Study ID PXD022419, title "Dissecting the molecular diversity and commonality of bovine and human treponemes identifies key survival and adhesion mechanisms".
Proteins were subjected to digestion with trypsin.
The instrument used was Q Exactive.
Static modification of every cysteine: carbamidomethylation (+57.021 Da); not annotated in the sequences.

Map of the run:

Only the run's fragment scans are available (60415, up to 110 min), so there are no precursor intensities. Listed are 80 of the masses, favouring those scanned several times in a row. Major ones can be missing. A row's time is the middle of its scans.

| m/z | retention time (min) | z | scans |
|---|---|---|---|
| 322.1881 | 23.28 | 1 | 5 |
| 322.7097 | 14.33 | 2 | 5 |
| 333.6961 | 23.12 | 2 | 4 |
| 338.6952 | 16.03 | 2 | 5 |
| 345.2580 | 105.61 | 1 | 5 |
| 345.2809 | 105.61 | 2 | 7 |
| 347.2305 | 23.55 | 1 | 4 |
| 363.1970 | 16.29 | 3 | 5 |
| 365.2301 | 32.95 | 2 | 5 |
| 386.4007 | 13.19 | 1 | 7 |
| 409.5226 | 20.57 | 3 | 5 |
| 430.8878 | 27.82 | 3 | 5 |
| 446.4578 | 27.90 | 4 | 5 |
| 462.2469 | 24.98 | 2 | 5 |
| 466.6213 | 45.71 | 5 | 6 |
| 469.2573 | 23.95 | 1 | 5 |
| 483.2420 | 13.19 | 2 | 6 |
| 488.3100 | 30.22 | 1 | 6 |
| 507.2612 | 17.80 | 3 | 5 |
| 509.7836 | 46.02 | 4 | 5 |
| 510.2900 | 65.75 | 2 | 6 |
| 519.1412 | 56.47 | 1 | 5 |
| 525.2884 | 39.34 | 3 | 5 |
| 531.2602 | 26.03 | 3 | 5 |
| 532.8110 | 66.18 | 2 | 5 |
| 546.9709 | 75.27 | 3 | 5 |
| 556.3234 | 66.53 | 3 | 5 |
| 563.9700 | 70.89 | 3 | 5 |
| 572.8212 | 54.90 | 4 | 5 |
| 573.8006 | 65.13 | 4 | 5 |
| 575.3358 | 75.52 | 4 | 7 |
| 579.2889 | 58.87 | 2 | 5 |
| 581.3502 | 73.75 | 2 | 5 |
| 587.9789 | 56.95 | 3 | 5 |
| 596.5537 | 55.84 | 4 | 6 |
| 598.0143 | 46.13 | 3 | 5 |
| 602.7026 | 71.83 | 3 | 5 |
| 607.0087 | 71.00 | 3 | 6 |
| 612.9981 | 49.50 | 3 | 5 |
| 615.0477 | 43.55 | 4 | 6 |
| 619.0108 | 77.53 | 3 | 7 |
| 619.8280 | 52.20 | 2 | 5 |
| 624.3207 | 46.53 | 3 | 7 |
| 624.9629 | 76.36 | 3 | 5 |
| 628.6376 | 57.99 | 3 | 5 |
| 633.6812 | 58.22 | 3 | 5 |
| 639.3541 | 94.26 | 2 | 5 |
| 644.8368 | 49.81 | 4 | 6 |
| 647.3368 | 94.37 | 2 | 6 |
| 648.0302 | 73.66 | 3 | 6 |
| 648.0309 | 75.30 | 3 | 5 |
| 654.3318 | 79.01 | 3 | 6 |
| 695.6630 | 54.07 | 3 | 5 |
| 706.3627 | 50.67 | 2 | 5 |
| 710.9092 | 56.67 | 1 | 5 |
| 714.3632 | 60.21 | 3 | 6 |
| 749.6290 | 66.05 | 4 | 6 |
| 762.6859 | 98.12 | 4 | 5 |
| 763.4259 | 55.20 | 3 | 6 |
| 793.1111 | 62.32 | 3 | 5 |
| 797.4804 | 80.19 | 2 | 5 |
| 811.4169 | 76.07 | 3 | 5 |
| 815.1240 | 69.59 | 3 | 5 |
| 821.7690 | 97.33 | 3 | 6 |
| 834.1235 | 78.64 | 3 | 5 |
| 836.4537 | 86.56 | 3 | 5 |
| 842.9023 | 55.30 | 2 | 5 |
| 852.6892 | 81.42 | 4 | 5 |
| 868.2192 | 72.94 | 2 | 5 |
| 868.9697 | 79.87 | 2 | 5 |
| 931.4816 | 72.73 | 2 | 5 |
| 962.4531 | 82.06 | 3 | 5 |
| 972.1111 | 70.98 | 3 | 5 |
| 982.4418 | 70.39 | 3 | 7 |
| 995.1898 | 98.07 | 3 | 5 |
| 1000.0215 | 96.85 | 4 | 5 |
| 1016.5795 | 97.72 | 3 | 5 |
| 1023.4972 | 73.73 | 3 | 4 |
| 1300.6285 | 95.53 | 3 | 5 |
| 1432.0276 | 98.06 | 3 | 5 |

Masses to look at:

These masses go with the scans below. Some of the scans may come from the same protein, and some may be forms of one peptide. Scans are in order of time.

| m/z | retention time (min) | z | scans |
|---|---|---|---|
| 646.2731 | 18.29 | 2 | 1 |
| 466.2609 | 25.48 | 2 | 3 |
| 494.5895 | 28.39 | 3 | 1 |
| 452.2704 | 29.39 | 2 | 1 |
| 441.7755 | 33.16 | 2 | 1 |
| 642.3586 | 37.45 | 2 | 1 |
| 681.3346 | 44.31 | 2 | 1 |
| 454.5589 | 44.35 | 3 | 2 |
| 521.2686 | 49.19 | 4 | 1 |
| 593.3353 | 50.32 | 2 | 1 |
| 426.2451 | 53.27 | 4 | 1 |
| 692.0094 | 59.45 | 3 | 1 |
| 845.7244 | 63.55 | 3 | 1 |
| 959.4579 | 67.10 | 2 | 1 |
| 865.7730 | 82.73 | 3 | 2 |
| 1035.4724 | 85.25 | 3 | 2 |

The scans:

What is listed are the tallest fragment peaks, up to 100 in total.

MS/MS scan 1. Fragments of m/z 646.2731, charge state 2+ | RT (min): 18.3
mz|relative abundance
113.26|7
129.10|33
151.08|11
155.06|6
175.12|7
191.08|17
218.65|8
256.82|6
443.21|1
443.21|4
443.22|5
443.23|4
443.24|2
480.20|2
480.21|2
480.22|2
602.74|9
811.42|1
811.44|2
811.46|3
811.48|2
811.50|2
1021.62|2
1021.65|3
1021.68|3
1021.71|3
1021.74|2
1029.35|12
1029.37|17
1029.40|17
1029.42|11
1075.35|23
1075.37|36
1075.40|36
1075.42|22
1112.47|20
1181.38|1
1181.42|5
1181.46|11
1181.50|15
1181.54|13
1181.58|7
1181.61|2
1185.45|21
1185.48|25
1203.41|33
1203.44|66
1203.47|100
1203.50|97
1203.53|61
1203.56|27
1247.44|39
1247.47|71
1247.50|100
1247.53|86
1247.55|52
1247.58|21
Best candidate: unassigned

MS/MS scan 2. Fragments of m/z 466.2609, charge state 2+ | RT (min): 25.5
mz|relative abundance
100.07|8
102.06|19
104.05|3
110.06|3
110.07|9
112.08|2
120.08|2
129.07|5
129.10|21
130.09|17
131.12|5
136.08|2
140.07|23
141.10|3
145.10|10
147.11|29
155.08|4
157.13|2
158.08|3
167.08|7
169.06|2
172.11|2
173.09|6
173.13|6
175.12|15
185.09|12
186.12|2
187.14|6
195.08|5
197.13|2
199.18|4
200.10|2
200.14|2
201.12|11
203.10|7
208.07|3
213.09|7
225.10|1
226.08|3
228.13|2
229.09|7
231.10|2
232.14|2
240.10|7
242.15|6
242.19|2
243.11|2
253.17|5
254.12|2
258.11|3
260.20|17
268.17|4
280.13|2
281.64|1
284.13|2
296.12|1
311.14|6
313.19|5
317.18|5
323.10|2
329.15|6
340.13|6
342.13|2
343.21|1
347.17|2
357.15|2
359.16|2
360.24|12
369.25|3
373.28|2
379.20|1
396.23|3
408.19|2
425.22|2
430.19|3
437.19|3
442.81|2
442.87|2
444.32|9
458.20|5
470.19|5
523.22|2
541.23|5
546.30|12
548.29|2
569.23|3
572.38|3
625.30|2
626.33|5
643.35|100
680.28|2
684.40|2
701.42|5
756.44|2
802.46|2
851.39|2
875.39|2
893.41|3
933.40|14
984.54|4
Best candidate: ETEQAIIK - 0.99
From: Aspartate--ammonia ligase (asnA, A0A0B7GVR0, Treponema phagedenis)
Fragment annotation: 147.11 y1 +K | 260.20 y2 +I | 373.28 y3 +I | 444.32 y4 +A | 572.38 y5 +Q | 701.42 y6 +E | 802.46 y7 +T | 231.10 b2 +ET | 129.10 y1-H2O | 130.09 y1-NH3 | 242.19 y2-H2O | 213.09 b2-H2O | 342.13 b3-H2O | 470.19 b4-H2O | 541.23 b5-H2O | 102.06 a1 | 203.10 a2 | 311.14 internal-EQA-H2O | 313.19 internal-QAI | 329.15 internal-EQA | 359.16 internal-TEQ

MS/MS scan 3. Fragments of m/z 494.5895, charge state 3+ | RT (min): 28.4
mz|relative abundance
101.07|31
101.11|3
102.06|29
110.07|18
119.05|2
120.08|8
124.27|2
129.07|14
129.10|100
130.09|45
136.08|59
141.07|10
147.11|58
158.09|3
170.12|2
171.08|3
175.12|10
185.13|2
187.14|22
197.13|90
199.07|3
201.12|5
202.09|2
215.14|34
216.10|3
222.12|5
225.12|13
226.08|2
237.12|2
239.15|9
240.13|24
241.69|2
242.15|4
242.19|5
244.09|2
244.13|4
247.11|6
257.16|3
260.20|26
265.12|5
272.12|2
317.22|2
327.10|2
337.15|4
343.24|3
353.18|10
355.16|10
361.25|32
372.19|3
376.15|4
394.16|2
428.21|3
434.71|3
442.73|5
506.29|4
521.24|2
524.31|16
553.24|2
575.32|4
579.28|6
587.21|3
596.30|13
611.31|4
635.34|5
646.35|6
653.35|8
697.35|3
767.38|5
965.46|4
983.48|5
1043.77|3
Best candidate: ELQKDTNEYTLK - 0.99
From: AbgT family transporter (ydaH, A0A0B7GZB1, Treponema phagedenis)
Fragment annotation: 147.11 y1 +K | 260.20 y2 +L | 361.25 y3 +T | 524.31 y4 +Y | 653.35 y5 +E | 983.48 y8 +DTN | 129.10 y1-H2O | 130.09 y1-NH3 | 242.19 y2-H2O | 343.24 y3-H2O | 506.29 y4-H2O | 635.34 y5-H2O | 965.46 y8-H2O | 611.31 y10-H2O++ | 225.12 b2-H2O | 353.18 b3-H2O | 596.30 b5-H2O | 697.35 b6-H2O | 102.06 a1 | 215.14 a2 | 216.10 internal-TN | 226.08 internal-NE-H2O | 237.12 internal-YT-CO | 242.15 internal-LQ | 244.09 internal-NE | 244.13 internal-KD | 247.11 internal-YT-H2O | 257.16 internal-QK | 265.12 internal-YT | 376.15 internal-EYT-H2O | 394.16 internal-EYT | 101.07 imm(Q) | 101.11 imm(K) | 136.08 imm(Y)

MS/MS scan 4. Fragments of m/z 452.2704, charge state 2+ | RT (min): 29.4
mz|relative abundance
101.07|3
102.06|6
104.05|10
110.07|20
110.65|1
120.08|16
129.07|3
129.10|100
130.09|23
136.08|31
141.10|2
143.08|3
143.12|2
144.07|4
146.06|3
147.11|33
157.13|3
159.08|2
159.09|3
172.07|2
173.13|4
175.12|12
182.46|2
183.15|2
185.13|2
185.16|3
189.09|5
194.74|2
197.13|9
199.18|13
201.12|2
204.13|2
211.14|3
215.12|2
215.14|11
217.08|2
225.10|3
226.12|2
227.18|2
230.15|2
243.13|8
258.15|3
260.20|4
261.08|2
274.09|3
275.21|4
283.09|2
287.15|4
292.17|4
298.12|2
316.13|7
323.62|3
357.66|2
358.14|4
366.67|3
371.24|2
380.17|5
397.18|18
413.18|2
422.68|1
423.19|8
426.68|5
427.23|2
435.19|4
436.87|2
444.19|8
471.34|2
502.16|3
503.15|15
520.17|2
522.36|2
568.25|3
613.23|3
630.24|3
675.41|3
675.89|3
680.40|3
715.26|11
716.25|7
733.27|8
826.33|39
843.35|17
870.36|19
Best candidate: no confident match

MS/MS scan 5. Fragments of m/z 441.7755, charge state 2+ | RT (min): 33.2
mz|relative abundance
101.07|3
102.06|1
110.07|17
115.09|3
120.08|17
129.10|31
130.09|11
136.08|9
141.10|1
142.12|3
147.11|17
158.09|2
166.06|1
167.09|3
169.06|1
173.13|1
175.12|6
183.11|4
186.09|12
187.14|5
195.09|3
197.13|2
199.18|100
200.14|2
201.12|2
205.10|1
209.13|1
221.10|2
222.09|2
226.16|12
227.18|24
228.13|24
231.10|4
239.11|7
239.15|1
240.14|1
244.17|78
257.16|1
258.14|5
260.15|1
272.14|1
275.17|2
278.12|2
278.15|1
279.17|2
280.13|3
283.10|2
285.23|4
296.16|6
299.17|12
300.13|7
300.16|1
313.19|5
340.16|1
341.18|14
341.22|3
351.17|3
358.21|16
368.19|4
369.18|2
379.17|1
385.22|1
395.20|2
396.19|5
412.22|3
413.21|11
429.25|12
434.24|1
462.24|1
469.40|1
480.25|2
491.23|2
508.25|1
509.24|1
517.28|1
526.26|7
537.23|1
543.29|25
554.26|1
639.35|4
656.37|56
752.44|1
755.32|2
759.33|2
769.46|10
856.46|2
Best candidate: LLLNANPK - 0.99
From: AbgT family transporter (ydaH, A0A0B7GZB1, Treponema phagedenis)
Fragment annotation: 147.11 y1 +K | 244.17 y2 +P | 358.21 y3 +N | 429.25 y4 +A | 543.29 y5 +N | 656.37 y6 +L | 769.46 y7 +L | 227.18 b2 +LL | 129.10 y1-H2O | 130.09 y1-NH3 | 226.16 y2-H2O | 341.18 y3-NH3 | 412.22 y4-NH3 | 526.26 y5-NH3 | 639.35 y6-NH3 | 199.18 a2 | 158.09 internal-NA-CO | 186.09 internal-NA | 200.14 internal-LN-CO | 228.13 internal-LN | 299.17 internal-LNA | 300.13 internal-NAN | 341.22 internal-LLN | 413.21 internal-LNAN

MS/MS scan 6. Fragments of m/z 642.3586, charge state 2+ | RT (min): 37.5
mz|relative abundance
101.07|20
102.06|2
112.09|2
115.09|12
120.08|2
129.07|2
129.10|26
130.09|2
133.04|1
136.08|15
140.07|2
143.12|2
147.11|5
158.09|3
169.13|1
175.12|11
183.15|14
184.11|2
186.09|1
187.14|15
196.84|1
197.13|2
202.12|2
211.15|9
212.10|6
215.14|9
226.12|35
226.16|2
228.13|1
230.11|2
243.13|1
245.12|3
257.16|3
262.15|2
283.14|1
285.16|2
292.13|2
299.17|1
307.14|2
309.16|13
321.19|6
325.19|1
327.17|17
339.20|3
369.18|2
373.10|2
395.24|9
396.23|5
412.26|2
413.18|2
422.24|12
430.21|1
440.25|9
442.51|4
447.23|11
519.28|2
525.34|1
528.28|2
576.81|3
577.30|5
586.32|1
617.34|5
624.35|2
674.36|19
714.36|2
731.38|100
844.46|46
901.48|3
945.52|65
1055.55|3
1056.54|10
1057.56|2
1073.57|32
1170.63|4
Best candidate: LPQTIGGGIGQSR - 0.99
From: Aspartate--ammonia ligase (asnA, A0A0B7GVR0, Treponema phagedenis)
Fragment annotation: 175.12 y1 +R | 262.15 y2 +S | 447.23 y4 +GQ | 617.34 y6 +GI | 674.36 y7 +G | 731.38 y8 +G | 844.46 y9 +I | 945.52 y10 +T | 1073.57 y11 +Q | 1170.63 y12 +P | 211.15 b2 +LP | 339.20 b3 +Q | 440.25 b4 +T | 158.09 y1-NH3 | 245.12 y2-NH3 | 430.21 y4-NH3 | 714.36 y8-NH3 | 1055.55 y11-H2O | 1056.54 y11-NH3 | 576.81 y12-H2O++ | 577.30 y12-NH3++ | 321.19 b3-H2O | 422.24 b4-H2O | 183.15 a2 | 412.26 a4 | 186.09 internal-GQ | 187.14 internal-TI-CO | 197.13 internal-TI-H2O | 202.12 internal-QT-CO | 212.10 internal-QT-H2O | 215.14 internal-TI | 226.12 internal-PQ | 228.13 internal-IGG | 230.11 internal-QT | 285.16 internal-IGGG | 299.17 internal-IGQ | 309.16 internal-PQT-H2O | 327.17 internal-PQT | 101.07 imm(Q) | 112.09 imm(R-NH3)

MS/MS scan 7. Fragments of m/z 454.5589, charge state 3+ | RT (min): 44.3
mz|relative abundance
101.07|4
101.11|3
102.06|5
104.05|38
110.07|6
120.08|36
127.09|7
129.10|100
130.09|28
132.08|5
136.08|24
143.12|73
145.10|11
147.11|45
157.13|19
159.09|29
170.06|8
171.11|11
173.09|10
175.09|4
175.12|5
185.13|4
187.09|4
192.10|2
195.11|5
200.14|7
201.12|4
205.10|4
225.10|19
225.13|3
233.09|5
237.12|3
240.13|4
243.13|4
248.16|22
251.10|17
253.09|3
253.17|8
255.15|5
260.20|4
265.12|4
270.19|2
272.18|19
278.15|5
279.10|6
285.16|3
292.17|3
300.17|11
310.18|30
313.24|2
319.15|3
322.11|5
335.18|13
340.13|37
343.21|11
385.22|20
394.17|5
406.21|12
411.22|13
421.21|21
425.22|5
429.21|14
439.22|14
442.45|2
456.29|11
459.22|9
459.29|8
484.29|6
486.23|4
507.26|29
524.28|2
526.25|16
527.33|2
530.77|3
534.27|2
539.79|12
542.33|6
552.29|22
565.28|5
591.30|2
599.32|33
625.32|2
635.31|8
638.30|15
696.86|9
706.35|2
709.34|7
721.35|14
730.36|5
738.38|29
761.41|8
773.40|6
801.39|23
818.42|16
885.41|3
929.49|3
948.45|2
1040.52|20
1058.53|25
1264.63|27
Best candidate: SHDLVTAMTAGMK - 0.99
From: AbgT family transporter (ydaH, A0A0B7GZB1, Treponema phagedenis)
Fragment annotation: 147.11 y1 +K | 278.15 y2 +M | 335.18 y3 +G | 406.21 y4 +A | 507.26 y5 +T | 638.30 y6 +M | 709.34 y7 +A | 225.10 b2 +SH | 340.13 b3 +D | 129.10 y1-H2O | 130.09 y1-NH3 | 322.11 b3-H2O | 534.27 b5-H2O | 635.31 b6-H2O | 706.35 b7-H2O | 101.11 imm(K) | 104.05 imm(M) | 110.07 imm(H)
Likely co-fragmented peptide: IRDVDMAKEMVDYTK (4+), giving 248.16 y2 | 270.19 b2 | 385.22 b3 | 411.22 y3 | 484.29 b4 | 526.25 y4 | 599.32 b5 | 625.32 y5 | 730.36 b6 | 801.39 b7 | 885.41 y7 | 929.49 b8

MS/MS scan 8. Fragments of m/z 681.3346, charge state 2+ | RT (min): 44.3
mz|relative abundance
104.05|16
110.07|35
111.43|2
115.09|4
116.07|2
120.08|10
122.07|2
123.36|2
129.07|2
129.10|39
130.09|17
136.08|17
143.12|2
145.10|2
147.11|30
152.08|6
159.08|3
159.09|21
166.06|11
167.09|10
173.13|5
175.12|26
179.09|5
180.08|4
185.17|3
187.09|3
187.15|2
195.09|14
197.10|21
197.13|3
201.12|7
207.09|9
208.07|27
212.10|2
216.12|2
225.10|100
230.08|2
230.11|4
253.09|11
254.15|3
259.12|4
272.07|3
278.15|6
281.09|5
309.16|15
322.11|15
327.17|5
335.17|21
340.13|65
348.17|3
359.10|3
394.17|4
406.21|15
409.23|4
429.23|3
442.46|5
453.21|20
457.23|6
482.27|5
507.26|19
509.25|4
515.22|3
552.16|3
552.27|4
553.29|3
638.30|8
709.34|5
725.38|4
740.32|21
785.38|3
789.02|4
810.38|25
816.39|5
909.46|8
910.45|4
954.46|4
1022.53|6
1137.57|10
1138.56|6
The same neutral mass as scan 7, in a different charge state and at about the same time. Shared peaks include that scan's b3, y1, y2, y3, y4, y5, y6 and y7.
Best candidate: SHDLVTAMTAGMK - 0.99
From: AbgT family transporter (ydaH, A0A0B7GZB1, Treponema phagedenis)
Fragment annotation: 147.11 y1 +K | 278.15 y2 +M | 335.17 y3 +G | 406.21 y4 +A | 507.26 y5 +T | 638.30 y6 +M | 709.34 y7 +A | 810.38 y8 +T | 909.46 y9 +V | 1022.53 y10 +L | 1137.57 y11 +D | 225.10 b2 +SH | 340.13 b3 +D | 453.21 b4 +L | 552.27 b5 +V | 327.17 b6++ +T | 129.10 y1-H2O | 130.09 y1-NH3 | 207.09 b2-H2O | 322.11 b3-H2O | 197.10 a2 | 129.07 internal-AG | 173.13 internal-VT-CO | 201.12 internal-VT | 212.10 internal-TAG-H2O | 230.11 internal-TAG | 253.09 internal-HD | 429.23 internal-DLVT | 104.05 imm(M) | 110.07 imm(H)

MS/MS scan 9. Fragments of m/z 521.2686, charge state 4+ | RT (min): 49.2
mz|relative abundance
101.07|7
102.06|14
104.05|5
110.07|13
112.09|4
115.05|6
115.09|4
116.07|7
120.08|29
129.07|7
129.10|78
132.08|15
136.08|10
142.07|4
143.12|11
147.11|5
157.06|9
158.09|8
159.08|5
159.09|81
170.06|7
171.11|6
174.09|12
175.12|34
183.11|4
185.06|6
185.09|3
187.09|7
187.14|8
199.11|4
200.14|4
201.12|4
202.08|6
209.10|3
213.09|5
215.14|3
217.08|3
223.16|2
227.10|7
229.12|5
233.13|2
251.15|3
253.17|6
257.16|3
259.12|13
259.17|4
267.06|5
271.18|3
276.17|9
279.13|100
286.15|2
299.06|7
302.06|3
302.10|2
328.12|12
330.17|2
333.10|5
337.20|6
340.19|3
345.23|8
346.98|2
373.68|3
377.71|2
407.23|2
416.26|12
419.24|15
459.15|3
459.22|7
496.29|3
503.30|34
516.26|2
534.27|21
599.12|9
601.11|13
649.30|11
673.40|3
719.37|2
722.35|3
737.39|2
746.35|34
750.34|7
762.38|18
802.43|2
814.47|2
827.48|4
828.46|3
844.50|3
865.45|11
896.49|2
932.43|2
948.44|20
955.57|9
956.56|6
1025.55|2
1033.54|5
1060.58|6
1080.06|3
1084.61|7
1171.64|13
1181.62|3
Best candidate: KAHIGETQVSVWPDDMIR - 0.99
From: Aspartate--ammonia ligase (asnA, A0A0B7GVR0, Treponema phagedenis)
Fragment annotation: 175.12 y1 +R | 419.24 y3 +MI | 534.27 y4 +D | 649.30 y5 +D | 746.35 y6 +P | 373.68 y6++ | 932.43 y7 +W | 516.26 y8++ +V | 200.14 b2 +KA | 337.20 b3 +H | 737.39 b7 | 865.45 b8 +Q | 158.09 y1-NH3 | 271.18 y2-NH3 | 259.12 y4-NH3++ | 183.11 b2-NH3 | 1033.54 b10-H2O | 328.12 internal-PDD | 459.15 internal-PDDM | 101.07 imm(Q) | 102.06 imm(E) | 104.05 imm(M) | 110.07 imm(H) | 112.09 imm(R-NH3) | 159.09 imm(W)
Likely co-fragmented peptide: ERFTLDEGLSAAVR (3+), giving 286.15 b2 | 345.23 y3 | 416.26 y4 | 503.30 y5 | 673.40 y7 | 762.38 b6 | 948.44 b8

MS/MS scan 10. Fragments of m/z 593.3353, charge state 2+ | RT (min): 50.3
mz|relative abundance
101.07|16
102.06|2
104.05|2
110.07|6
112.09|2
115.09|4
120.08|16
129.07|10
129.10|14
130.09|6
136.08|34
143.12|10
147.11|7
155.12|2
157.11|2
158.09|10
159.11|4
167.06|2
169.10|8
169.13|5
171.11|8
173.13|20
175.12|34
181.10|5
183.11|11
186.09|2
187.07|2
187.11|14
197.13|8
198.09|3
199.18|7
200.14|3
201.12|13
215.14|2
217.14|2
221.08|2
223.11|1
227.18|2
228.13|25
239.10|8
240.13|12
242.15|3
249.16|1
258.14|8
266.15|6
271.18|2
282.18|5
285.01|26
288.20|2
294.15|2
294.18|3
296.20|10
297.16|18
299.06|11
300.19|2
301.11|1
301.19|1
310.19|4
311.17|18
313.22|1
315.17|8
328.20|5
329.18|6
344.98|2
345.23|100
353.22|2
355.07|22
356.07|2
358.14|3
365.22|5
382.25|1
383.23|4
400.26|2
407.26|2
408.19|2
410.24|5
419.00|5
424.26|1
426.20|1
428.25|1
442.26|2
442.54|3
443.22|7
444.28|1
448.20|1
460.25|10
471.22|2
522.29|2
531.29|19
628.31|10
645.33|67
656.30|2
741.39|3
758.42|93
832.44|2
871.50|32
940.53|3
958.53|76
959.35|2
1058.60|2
Best candidate: GAVSLLNADGLR - 0.99
From: AbgT family transporter (ydaH, A0A0B7GZB1, Treponema phagedenis)
Fragment annotation: 175.12 y1 +R | 288.20 y2 +L | 345.23 y3 +G | 460.25 y4 +D | 531.29 y5 +A | 645.33 y6 +N | 758.42 y7 +L | 871.50 y8 +L | 958.53 y9 +S | 129.07 b2 +GA | 228.13 b3 +V | 315.17 b4 +S | 428.25 b5 +L | 157.11 y1-H2O | 158.09 y1-NH3 | 271.18 y2-NH3 | 328.20 y3-NH3 | 443.22 y4-NH3 | 628.31 y6-NH3 | 741.39 y7-NH3 | 940.53 y9-H2O | 297.16 b4-H2O | 410.24 b5-H2O | 101.07 a2 | 200.14 a3 | 400.26 a5 | 143.12 internal-AV-CO | 159.11 internal-VS-CO | 169.10 internal-VS-H2O | 171.11 internal-AV | 173.13 internal-SL-CO | 183.11 internal-SL-H2O | 186.09 internal-NA | 187.07 internal-AD | 187.11 internal-VS | 199.18 internal-LL-CO | 201.12 internal-SL | 227.18 internal-LL | 240.13 internal-AVS-H2O | 258.14 internal-AVS | 282.18 internal-VSL-H2O | 300.19 internal-VSL | 301.11 internal-NAD | 358.14 internal-NADG | 112.09 imm(R-NH3)

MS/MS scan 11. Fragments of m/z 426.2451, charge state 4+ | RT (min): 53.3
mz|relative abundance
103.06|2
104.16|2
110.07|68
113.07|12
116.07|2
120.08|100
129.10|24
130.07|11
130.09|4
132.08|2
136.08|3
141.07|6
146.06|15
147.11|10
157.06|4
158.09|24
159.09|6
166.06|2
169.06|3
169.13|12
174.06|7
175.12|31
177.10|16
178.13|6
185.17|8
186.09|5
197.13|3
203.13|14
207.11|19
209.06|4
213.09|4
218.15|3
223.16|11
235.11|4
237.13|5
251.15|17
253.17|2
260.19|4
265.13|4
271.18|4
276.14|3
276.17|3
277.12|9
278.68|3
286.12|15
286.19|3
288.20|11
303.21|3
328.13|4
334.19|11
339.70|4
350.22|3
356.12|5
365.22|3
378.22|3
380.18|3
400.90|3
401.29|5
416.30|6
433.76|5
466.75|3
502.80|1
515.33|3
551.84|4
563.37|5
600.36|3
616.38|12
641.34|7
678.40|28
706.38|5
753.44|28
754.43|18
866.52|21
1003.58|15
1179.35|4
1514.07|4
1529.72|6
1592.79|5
Best candidate: NAGFIPVHLHTNILR - 0.99
From: Ribosomal RNA small subunit methyltransferase E (FUT82_16505, A0A0B7GXN5, Treponema phagedenis)
Fragment annotation: 175.12 y1 +R | 288.20 y2 +L | 401.29 y3 +I | 515.33 y4 +N | 616.38 y5 +T | 753.44 y6 +H | 866.52 y7 +L | 433.76 y7++ | 1003.58 y8 +H | 551.84 y9++ +V | 600.36 y10++ +P | 186.09 b2 +NA | 271.18 y2-NH3 | 169.06 b2-NH3 | 466.75 b9-NH3++ | 158.09 a2 | 169.13 internal-PV-CO | 197.13 internal-PV | 223.16 internal-HL-CO | 237.13 internal-VH | 251.15 internal-HL | 276.14 internal-AGF | 334.19 internal-PVH | 110.07 imm(H) | 120.08 imm(F)

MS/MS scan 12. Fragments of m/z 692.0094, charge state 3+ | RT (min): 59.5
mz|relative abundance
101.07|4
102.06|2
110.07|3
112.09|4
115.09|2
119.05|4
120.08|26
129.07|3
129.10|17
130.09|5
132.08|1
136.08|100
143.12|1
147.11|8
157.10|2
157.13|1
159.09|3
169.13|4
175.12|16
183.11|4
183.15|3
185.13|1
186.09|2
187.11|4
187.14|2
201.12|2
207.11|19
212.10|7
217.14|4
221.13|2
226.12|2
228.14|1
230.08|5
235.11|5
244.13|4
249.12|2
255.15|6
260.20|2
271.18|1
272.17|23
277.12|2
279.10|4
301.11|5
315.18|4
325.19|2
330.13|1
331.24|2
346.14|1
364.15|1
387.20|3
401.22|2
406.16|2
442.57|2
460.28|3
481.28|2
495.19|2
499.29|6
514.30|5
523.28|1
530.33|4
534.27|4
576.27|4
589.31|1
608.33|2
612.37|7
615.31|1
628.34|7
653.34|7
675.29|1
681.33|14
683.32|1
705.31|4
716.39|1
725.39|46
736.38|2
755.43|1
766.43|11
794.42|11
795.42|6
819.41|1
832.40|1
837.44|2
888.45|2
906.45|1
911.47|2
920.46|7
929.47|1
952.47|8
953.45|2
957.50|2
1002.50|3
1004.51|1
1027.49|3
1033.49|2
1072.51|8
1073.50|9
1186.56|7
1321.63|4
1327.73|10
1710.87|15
Best candidate: RTEFFLYDNYPNLEPR - 0.99
From: Aspartate--ammonia ligase (asnA, A0A0B7GVR0, Treponema phagedenis)
Fragment annotation: 175.12 y1 +R | 272.17 y2 +P | 401.22 y3 +E | 514.30 y4 +L | 628.34 y5 +N | 725.39 y6 +P | 888.45 y7 +Y | 1002.50 y8 +N | 387.20 b3 +RTE | 534.27 b4 +F | 681.33 b5 +F | 794.42 b6 +L | 1072.51 b8 +YD | 1186.56 b9 +N | 255.15 y2-NH3 | 653.34 a5 | 766.43 a6 | 212.10 internal-PN | 228.14 internal-NL | 230.08 internal-DN | 249.12 internal-EF-CO | 277.12 internal-EF | 279.10 internal-YD | 325.19 internal-PNL | 102.06 imm(E) | 112.09 imm(R-NH3) | 120.08 imm(F) | 136.08 imm(Y)
Likely co-fragmented peptide: GVDKVIIAGGDVDTFEEAIK (3+), giving 147.11 y1 | 157.10 b2 | 260.20 y2 | 331.24 y3 | 460.28 y4 | 499.29 b5 | 612.37 b6 | 837.44 y7

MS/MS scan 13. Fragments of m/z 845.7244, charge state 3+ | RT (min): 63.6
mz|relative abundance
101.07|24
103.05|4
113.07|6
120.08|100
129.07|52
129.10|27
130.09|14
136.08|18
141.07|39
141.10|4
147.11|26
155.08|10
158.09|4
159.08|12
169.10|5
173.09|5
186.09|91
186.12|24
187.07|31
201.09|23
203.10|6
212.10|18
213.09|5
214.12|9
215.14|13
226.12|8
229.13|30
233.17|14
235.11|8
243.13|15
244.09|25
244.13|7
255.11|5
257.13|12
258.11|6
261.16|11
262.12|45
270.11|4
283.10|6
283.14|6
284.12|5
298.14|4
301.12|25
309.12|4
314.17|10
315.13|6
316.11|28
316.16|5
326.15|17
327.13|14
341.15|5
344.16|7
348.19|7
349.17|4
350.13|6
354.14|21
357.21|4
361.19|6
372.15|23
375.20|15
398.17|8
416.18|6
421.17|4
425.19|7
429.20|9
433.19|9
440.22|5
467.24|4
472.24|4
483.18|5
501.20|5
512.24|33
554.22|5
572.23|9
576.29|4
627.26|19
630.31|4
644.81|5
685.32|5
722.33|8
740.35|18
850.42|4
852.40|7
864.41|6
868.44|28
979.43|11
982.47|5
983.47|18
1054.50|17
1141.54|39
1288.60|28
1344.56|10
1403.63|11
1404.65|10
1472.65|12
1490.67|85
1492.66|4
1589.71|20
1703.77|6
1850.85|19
Best candidate: AGGADAELFNVSDFSADKLDSYDK - 0.95
From: Flavodoxin (fldA, A0A0B7GTZ1, Treponema phagedenis)
Fragment annotation: 147.11 y1 +K | 512.24 y4 +SYD | 627.26 y5 +D | 740.35 y6 +L | 868.44 y7 +K | 983.47 y8 +D | 1054.50 y9 +A | 1141.54 y10 +S | 1288.60 y11 +F | 644.81 y11++ | 1403.63 y12 +D | 1490.67 y13 +S | 1703.77 y15 +NV | 852.40 y15++ | 1850.85 y16 +F | 982.47 y17++ +L | 129.07 b2 +AG | 186.09 b3 +G | 257.13 b4 +A | 372.15 b5 +D | 572.23 b7 +AE | 685.32 b8 +L | 129.10 y1-H2O | 130.09 y1-NH3 | 244.13 y2-H2O | 722.33 y6-H2O | 1472.65 y13-H2O | 354.14 b5-H2O | 554.22 b7-H2O | 101.07 a2 | 158.09 a3 | 229.13 a4 | 344.16 a5 | 141.07 internal-SA-H2O | 159.08 internal-SA | 173.09 internal-AE-CO | 186.12 internal-NV-CO | 187.07 internal-AD | 201.09 internal-AE | 214.12 internal-NV | 215.14 internal-EL-CO | 233.17 internal-LF-CO | 235.11 internal-FS | 243.13 internal-EL | 244.09 internal-GAD | 258.11 internal-ADA | 261.16 internal-LF | 262.12 internal-FN | 301.12 internal-GGAD | 314.17 internal-AEL | 315.13 internal-GADA | 316.11 internal-DAE | 350.13 internal-SDF | 357.21 internal-DKL | 361.19 internal-FNV | 375.20 internal-LFN | 416.18 internal-NVSD | 421.17 internal-DFSA | 429.20 internal-DAEL | 472.24 internal-DKLD | 120.08 imm(F) | 136.08 imm(Y)

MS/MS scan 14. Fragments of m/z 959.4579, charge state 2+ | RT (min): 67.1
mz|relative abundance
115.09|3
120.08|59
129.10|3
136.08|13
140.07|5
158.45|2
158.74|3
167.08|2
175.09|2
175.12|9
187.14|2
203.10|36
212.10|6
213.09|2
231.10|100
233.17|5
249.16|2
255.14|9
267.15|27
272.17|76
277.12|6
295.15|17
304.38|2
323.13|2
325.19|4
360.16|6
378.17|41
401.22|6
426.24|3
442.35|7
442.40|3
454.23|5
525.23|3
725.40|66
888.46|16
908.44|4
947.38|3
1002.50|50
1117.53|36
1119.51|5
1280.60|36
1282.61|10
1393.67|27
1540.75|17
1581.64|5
Compared with scan 12, the neutral mass is about 156.11 Da lighter. Shared peaks include scan 12's y1, y2, y3, y6, y7 and y8. Moved by the same mass: scan 12's b3 to 231.10 (b2 here), b4 to 378.17 (b3 here), b5 to 525.23 (b4 here).
Best candidate: TEFFLYDNYPNLEPR - 0.99
From: Aspartate--ammonia ligase (asnA, A0A0B7GVR0, Treponema phagedenis)
Fragment annotation: 175.12 y1 +R | 272.17 y2 +P | 401.22 y3 +E | 725.40 y6 +PNL | 888.46 y7 +Y | 1002.50 y8 +N | 1117.53 y9 +D | 1280.60 y10 +Y | 1393.67 y11 +L | 1540.75 y12 +F | 231.10 b2 +TE | 378.17 b3 +F | 525.23 b4 +F | 255.14 y2-NH3 | 213.09 b2-H2O | 360.16 b3-H2O | 203.10 a2 | 212.10 internal-PN | 267.15 internal-FF-CO | 277.12 internal-EF | 295.15 internal-FF | 325.19 internal-PNL | 454.23 internal-PNLE | 120.08 imm(F) | 136.08 imm(Y)

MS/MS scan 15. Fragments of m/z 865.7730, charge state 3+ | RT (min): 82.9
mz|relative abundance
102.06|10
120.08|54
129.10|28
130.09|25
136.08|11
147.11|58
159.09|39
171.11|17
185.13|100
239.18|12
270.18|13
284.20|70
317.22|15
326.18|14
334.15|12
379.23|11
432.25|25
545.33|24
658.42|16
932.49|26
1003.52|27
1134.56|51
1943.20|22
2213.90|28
Best candidate: IAVVFWSGTGNTEVMANCILDGLK - 0.90
From: Flavodoxin (fldA, A0A0B7GTZ1, Treponema phagedenis)
Fragment annotation: 147.11 y1 +K | 317.22 y3 +GL | 432.25 y4 +D | 545.33 y5 +L | 658.42 y6 +I | 932.49 y8 +NC | 1003.52 y9 +A | 1134.56 y10 +M | 185.13 b2 +IA | 284.20 b3 +V | 129.10 y1-H2O | 130.09 y1-NH3 | 171.11 internal-AV | 270.18 internal-AVV | 102.06 imm(E) | 120.08 imm(F) | 159.09 imm(W)

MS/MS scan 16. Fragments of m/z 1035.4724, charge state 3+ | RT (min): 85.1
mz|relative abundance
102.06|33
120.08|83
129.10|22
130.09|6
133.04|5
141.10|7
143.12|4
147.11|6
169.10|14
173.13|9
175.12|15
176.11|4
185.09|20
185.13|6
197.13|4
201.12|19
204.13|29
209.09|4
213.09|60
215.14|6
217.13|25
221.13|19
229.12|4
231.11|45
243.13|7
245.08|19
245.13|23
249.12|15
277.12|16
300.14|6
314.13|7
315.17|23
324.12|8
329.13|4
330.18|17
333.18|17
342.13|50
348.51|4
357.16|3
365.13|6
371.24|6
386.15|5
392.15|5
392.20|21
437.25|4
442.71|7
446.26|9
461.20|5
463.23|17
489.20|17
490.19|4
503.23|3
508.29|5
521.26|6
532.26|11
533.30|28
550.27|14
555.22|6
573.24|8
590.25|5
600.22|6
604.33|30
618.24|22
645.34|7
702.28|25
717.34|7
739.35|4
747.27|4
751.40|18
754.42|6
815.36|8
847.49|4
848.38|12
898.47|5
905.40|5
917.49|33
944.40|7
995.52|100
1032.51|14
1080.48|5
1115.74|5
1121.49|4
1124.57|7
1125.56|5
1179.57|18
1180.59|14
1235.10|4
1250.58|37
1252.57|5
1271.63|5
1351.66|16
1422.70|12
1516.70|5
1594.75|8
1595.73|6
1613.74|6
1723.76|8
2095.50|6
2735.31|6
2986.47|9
Best candidate: IAFGCPAMGSEELEPDEFEPFFASIEGK - 0.99
From: Flavodoxin (fldA, A0A0B7GTZ1, Treponema phagedenis)
Fragment annotation: 147.11 y1 +K | 204.13 y2 +G | 333.18 y3 +E | 446.26 y4 +I | 533.30 y5 +S | 604.33 y6 +A | 751.40 y7 +F | 898.47 y8 +F | 995.52 y9 +P | 1124.57 y10 +E | 1271.63 y11 +F | 185.13 b2 +IA | 717.34 b7 | 848.38 b8 +M | 905.40 b9 +G | 1121.49 b11 +SE | 129.10 y1-H2O | 130.09 y1-NH3 | 315.17 y3-H2O | 1594.75 y14-H2O | 1595.73 y14-NH3 | 1723.76 y15-H2O | 300.14 internal-PAM | 324.12 internal-EPD-H2O | 329.13 internal-CPA | 342.13 internal-EPD | 357.16 internal-PAMG | 365.13 internal-FGC | 386.15 internal-GCPA | 392.15 internal-DEF | 392.20 internal-PFF | 463.23 internal-PFFA | 489.20 internal-PDEF | 550.27 internal-PFFAS | 573.24 internal-PAMGSE | 618.24 internal-PDEFE | 102.06 imm(E) | 120.08 imm(F) | 133.04 imm(C(cam))
Likely co-fragmented peptide: FTVEGDATAFDYFVAYVR (2+), giving 175.12 y1 | 249.12 b2 | 437.25 y3 | 508.29 y4 | 917.49 y7 | 1032.51 y8 | 1351.66 y11 | 1422.70 y12

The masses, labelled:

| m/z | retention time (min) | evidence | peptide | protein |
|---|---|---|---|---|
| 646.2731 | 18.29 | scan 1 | unknown | - |
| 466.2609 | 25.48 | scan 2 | ETEQAIIK | asnA |
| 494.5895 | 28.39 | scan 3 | ELQKDTNEYTLK | ydaH |
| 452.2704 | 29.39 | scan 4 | unknown | - |
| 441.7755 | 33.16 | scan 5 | LLLNANPK | ydaH |
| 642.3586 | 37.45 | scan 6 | LPQTIGGGIGQSR | asnA |
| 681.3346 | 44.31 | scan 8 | SHDLVTAMTAGMK | ydaH |
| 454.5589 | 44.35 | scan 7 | SHDLVTAMTAGMK | ydaH |
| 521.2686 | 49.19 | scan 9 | KAHIGETQVSVWPDDMIR | asnA |
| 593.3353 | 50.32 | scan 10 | GAVSLLNADGLR | ydaH |
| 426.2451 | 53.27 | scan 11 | NAGFIPVHLHTNILR | Ribosomal RNA small subunit methyltransferase E (A0A0B7GXN5) |
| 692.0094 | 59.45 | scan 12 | RTEFFLYDNYPNLEPR | asnA |
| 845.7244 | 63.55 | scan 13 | AGGADAELFNVSDFSADKLDSYDK | fldA |
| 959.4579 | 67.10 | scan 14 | TEFFLYDNYPNLEPR | asnA |
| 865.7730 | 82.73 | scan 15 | IAVVFWSGTGNTEVMANCILDGLK | fldA |
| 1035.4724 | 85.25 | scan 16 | IAFGCPAMGSEELEPDEFEPFFASIEGK | fldA |

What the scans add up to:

- Scans 2, 6, 9, 12 and 14: 5 peptides of Aspartate--ammonia ligase (asnA, A0A0B7GVR0, Treponema phagedenis). These scans cover residues 18-25, 156-171, 298-310 and 318-335 of its 345 residues.
- Scans 3, 5, 7, 8 and 10: 4 peptides of AbgT family transporter (ydaH, A0A0B7GZB1, Treponema phagedenis). These scans cover residues 64-75, 117-124, 289-300 and 332-344 of its 510 residues.
- Scans 13, 15 and 16: 3 peptides of Flavodoxin (fldA, A0A0B7GTZ1, Treponema phagedenis). These scans cover residues 4-79 of its 146 residues.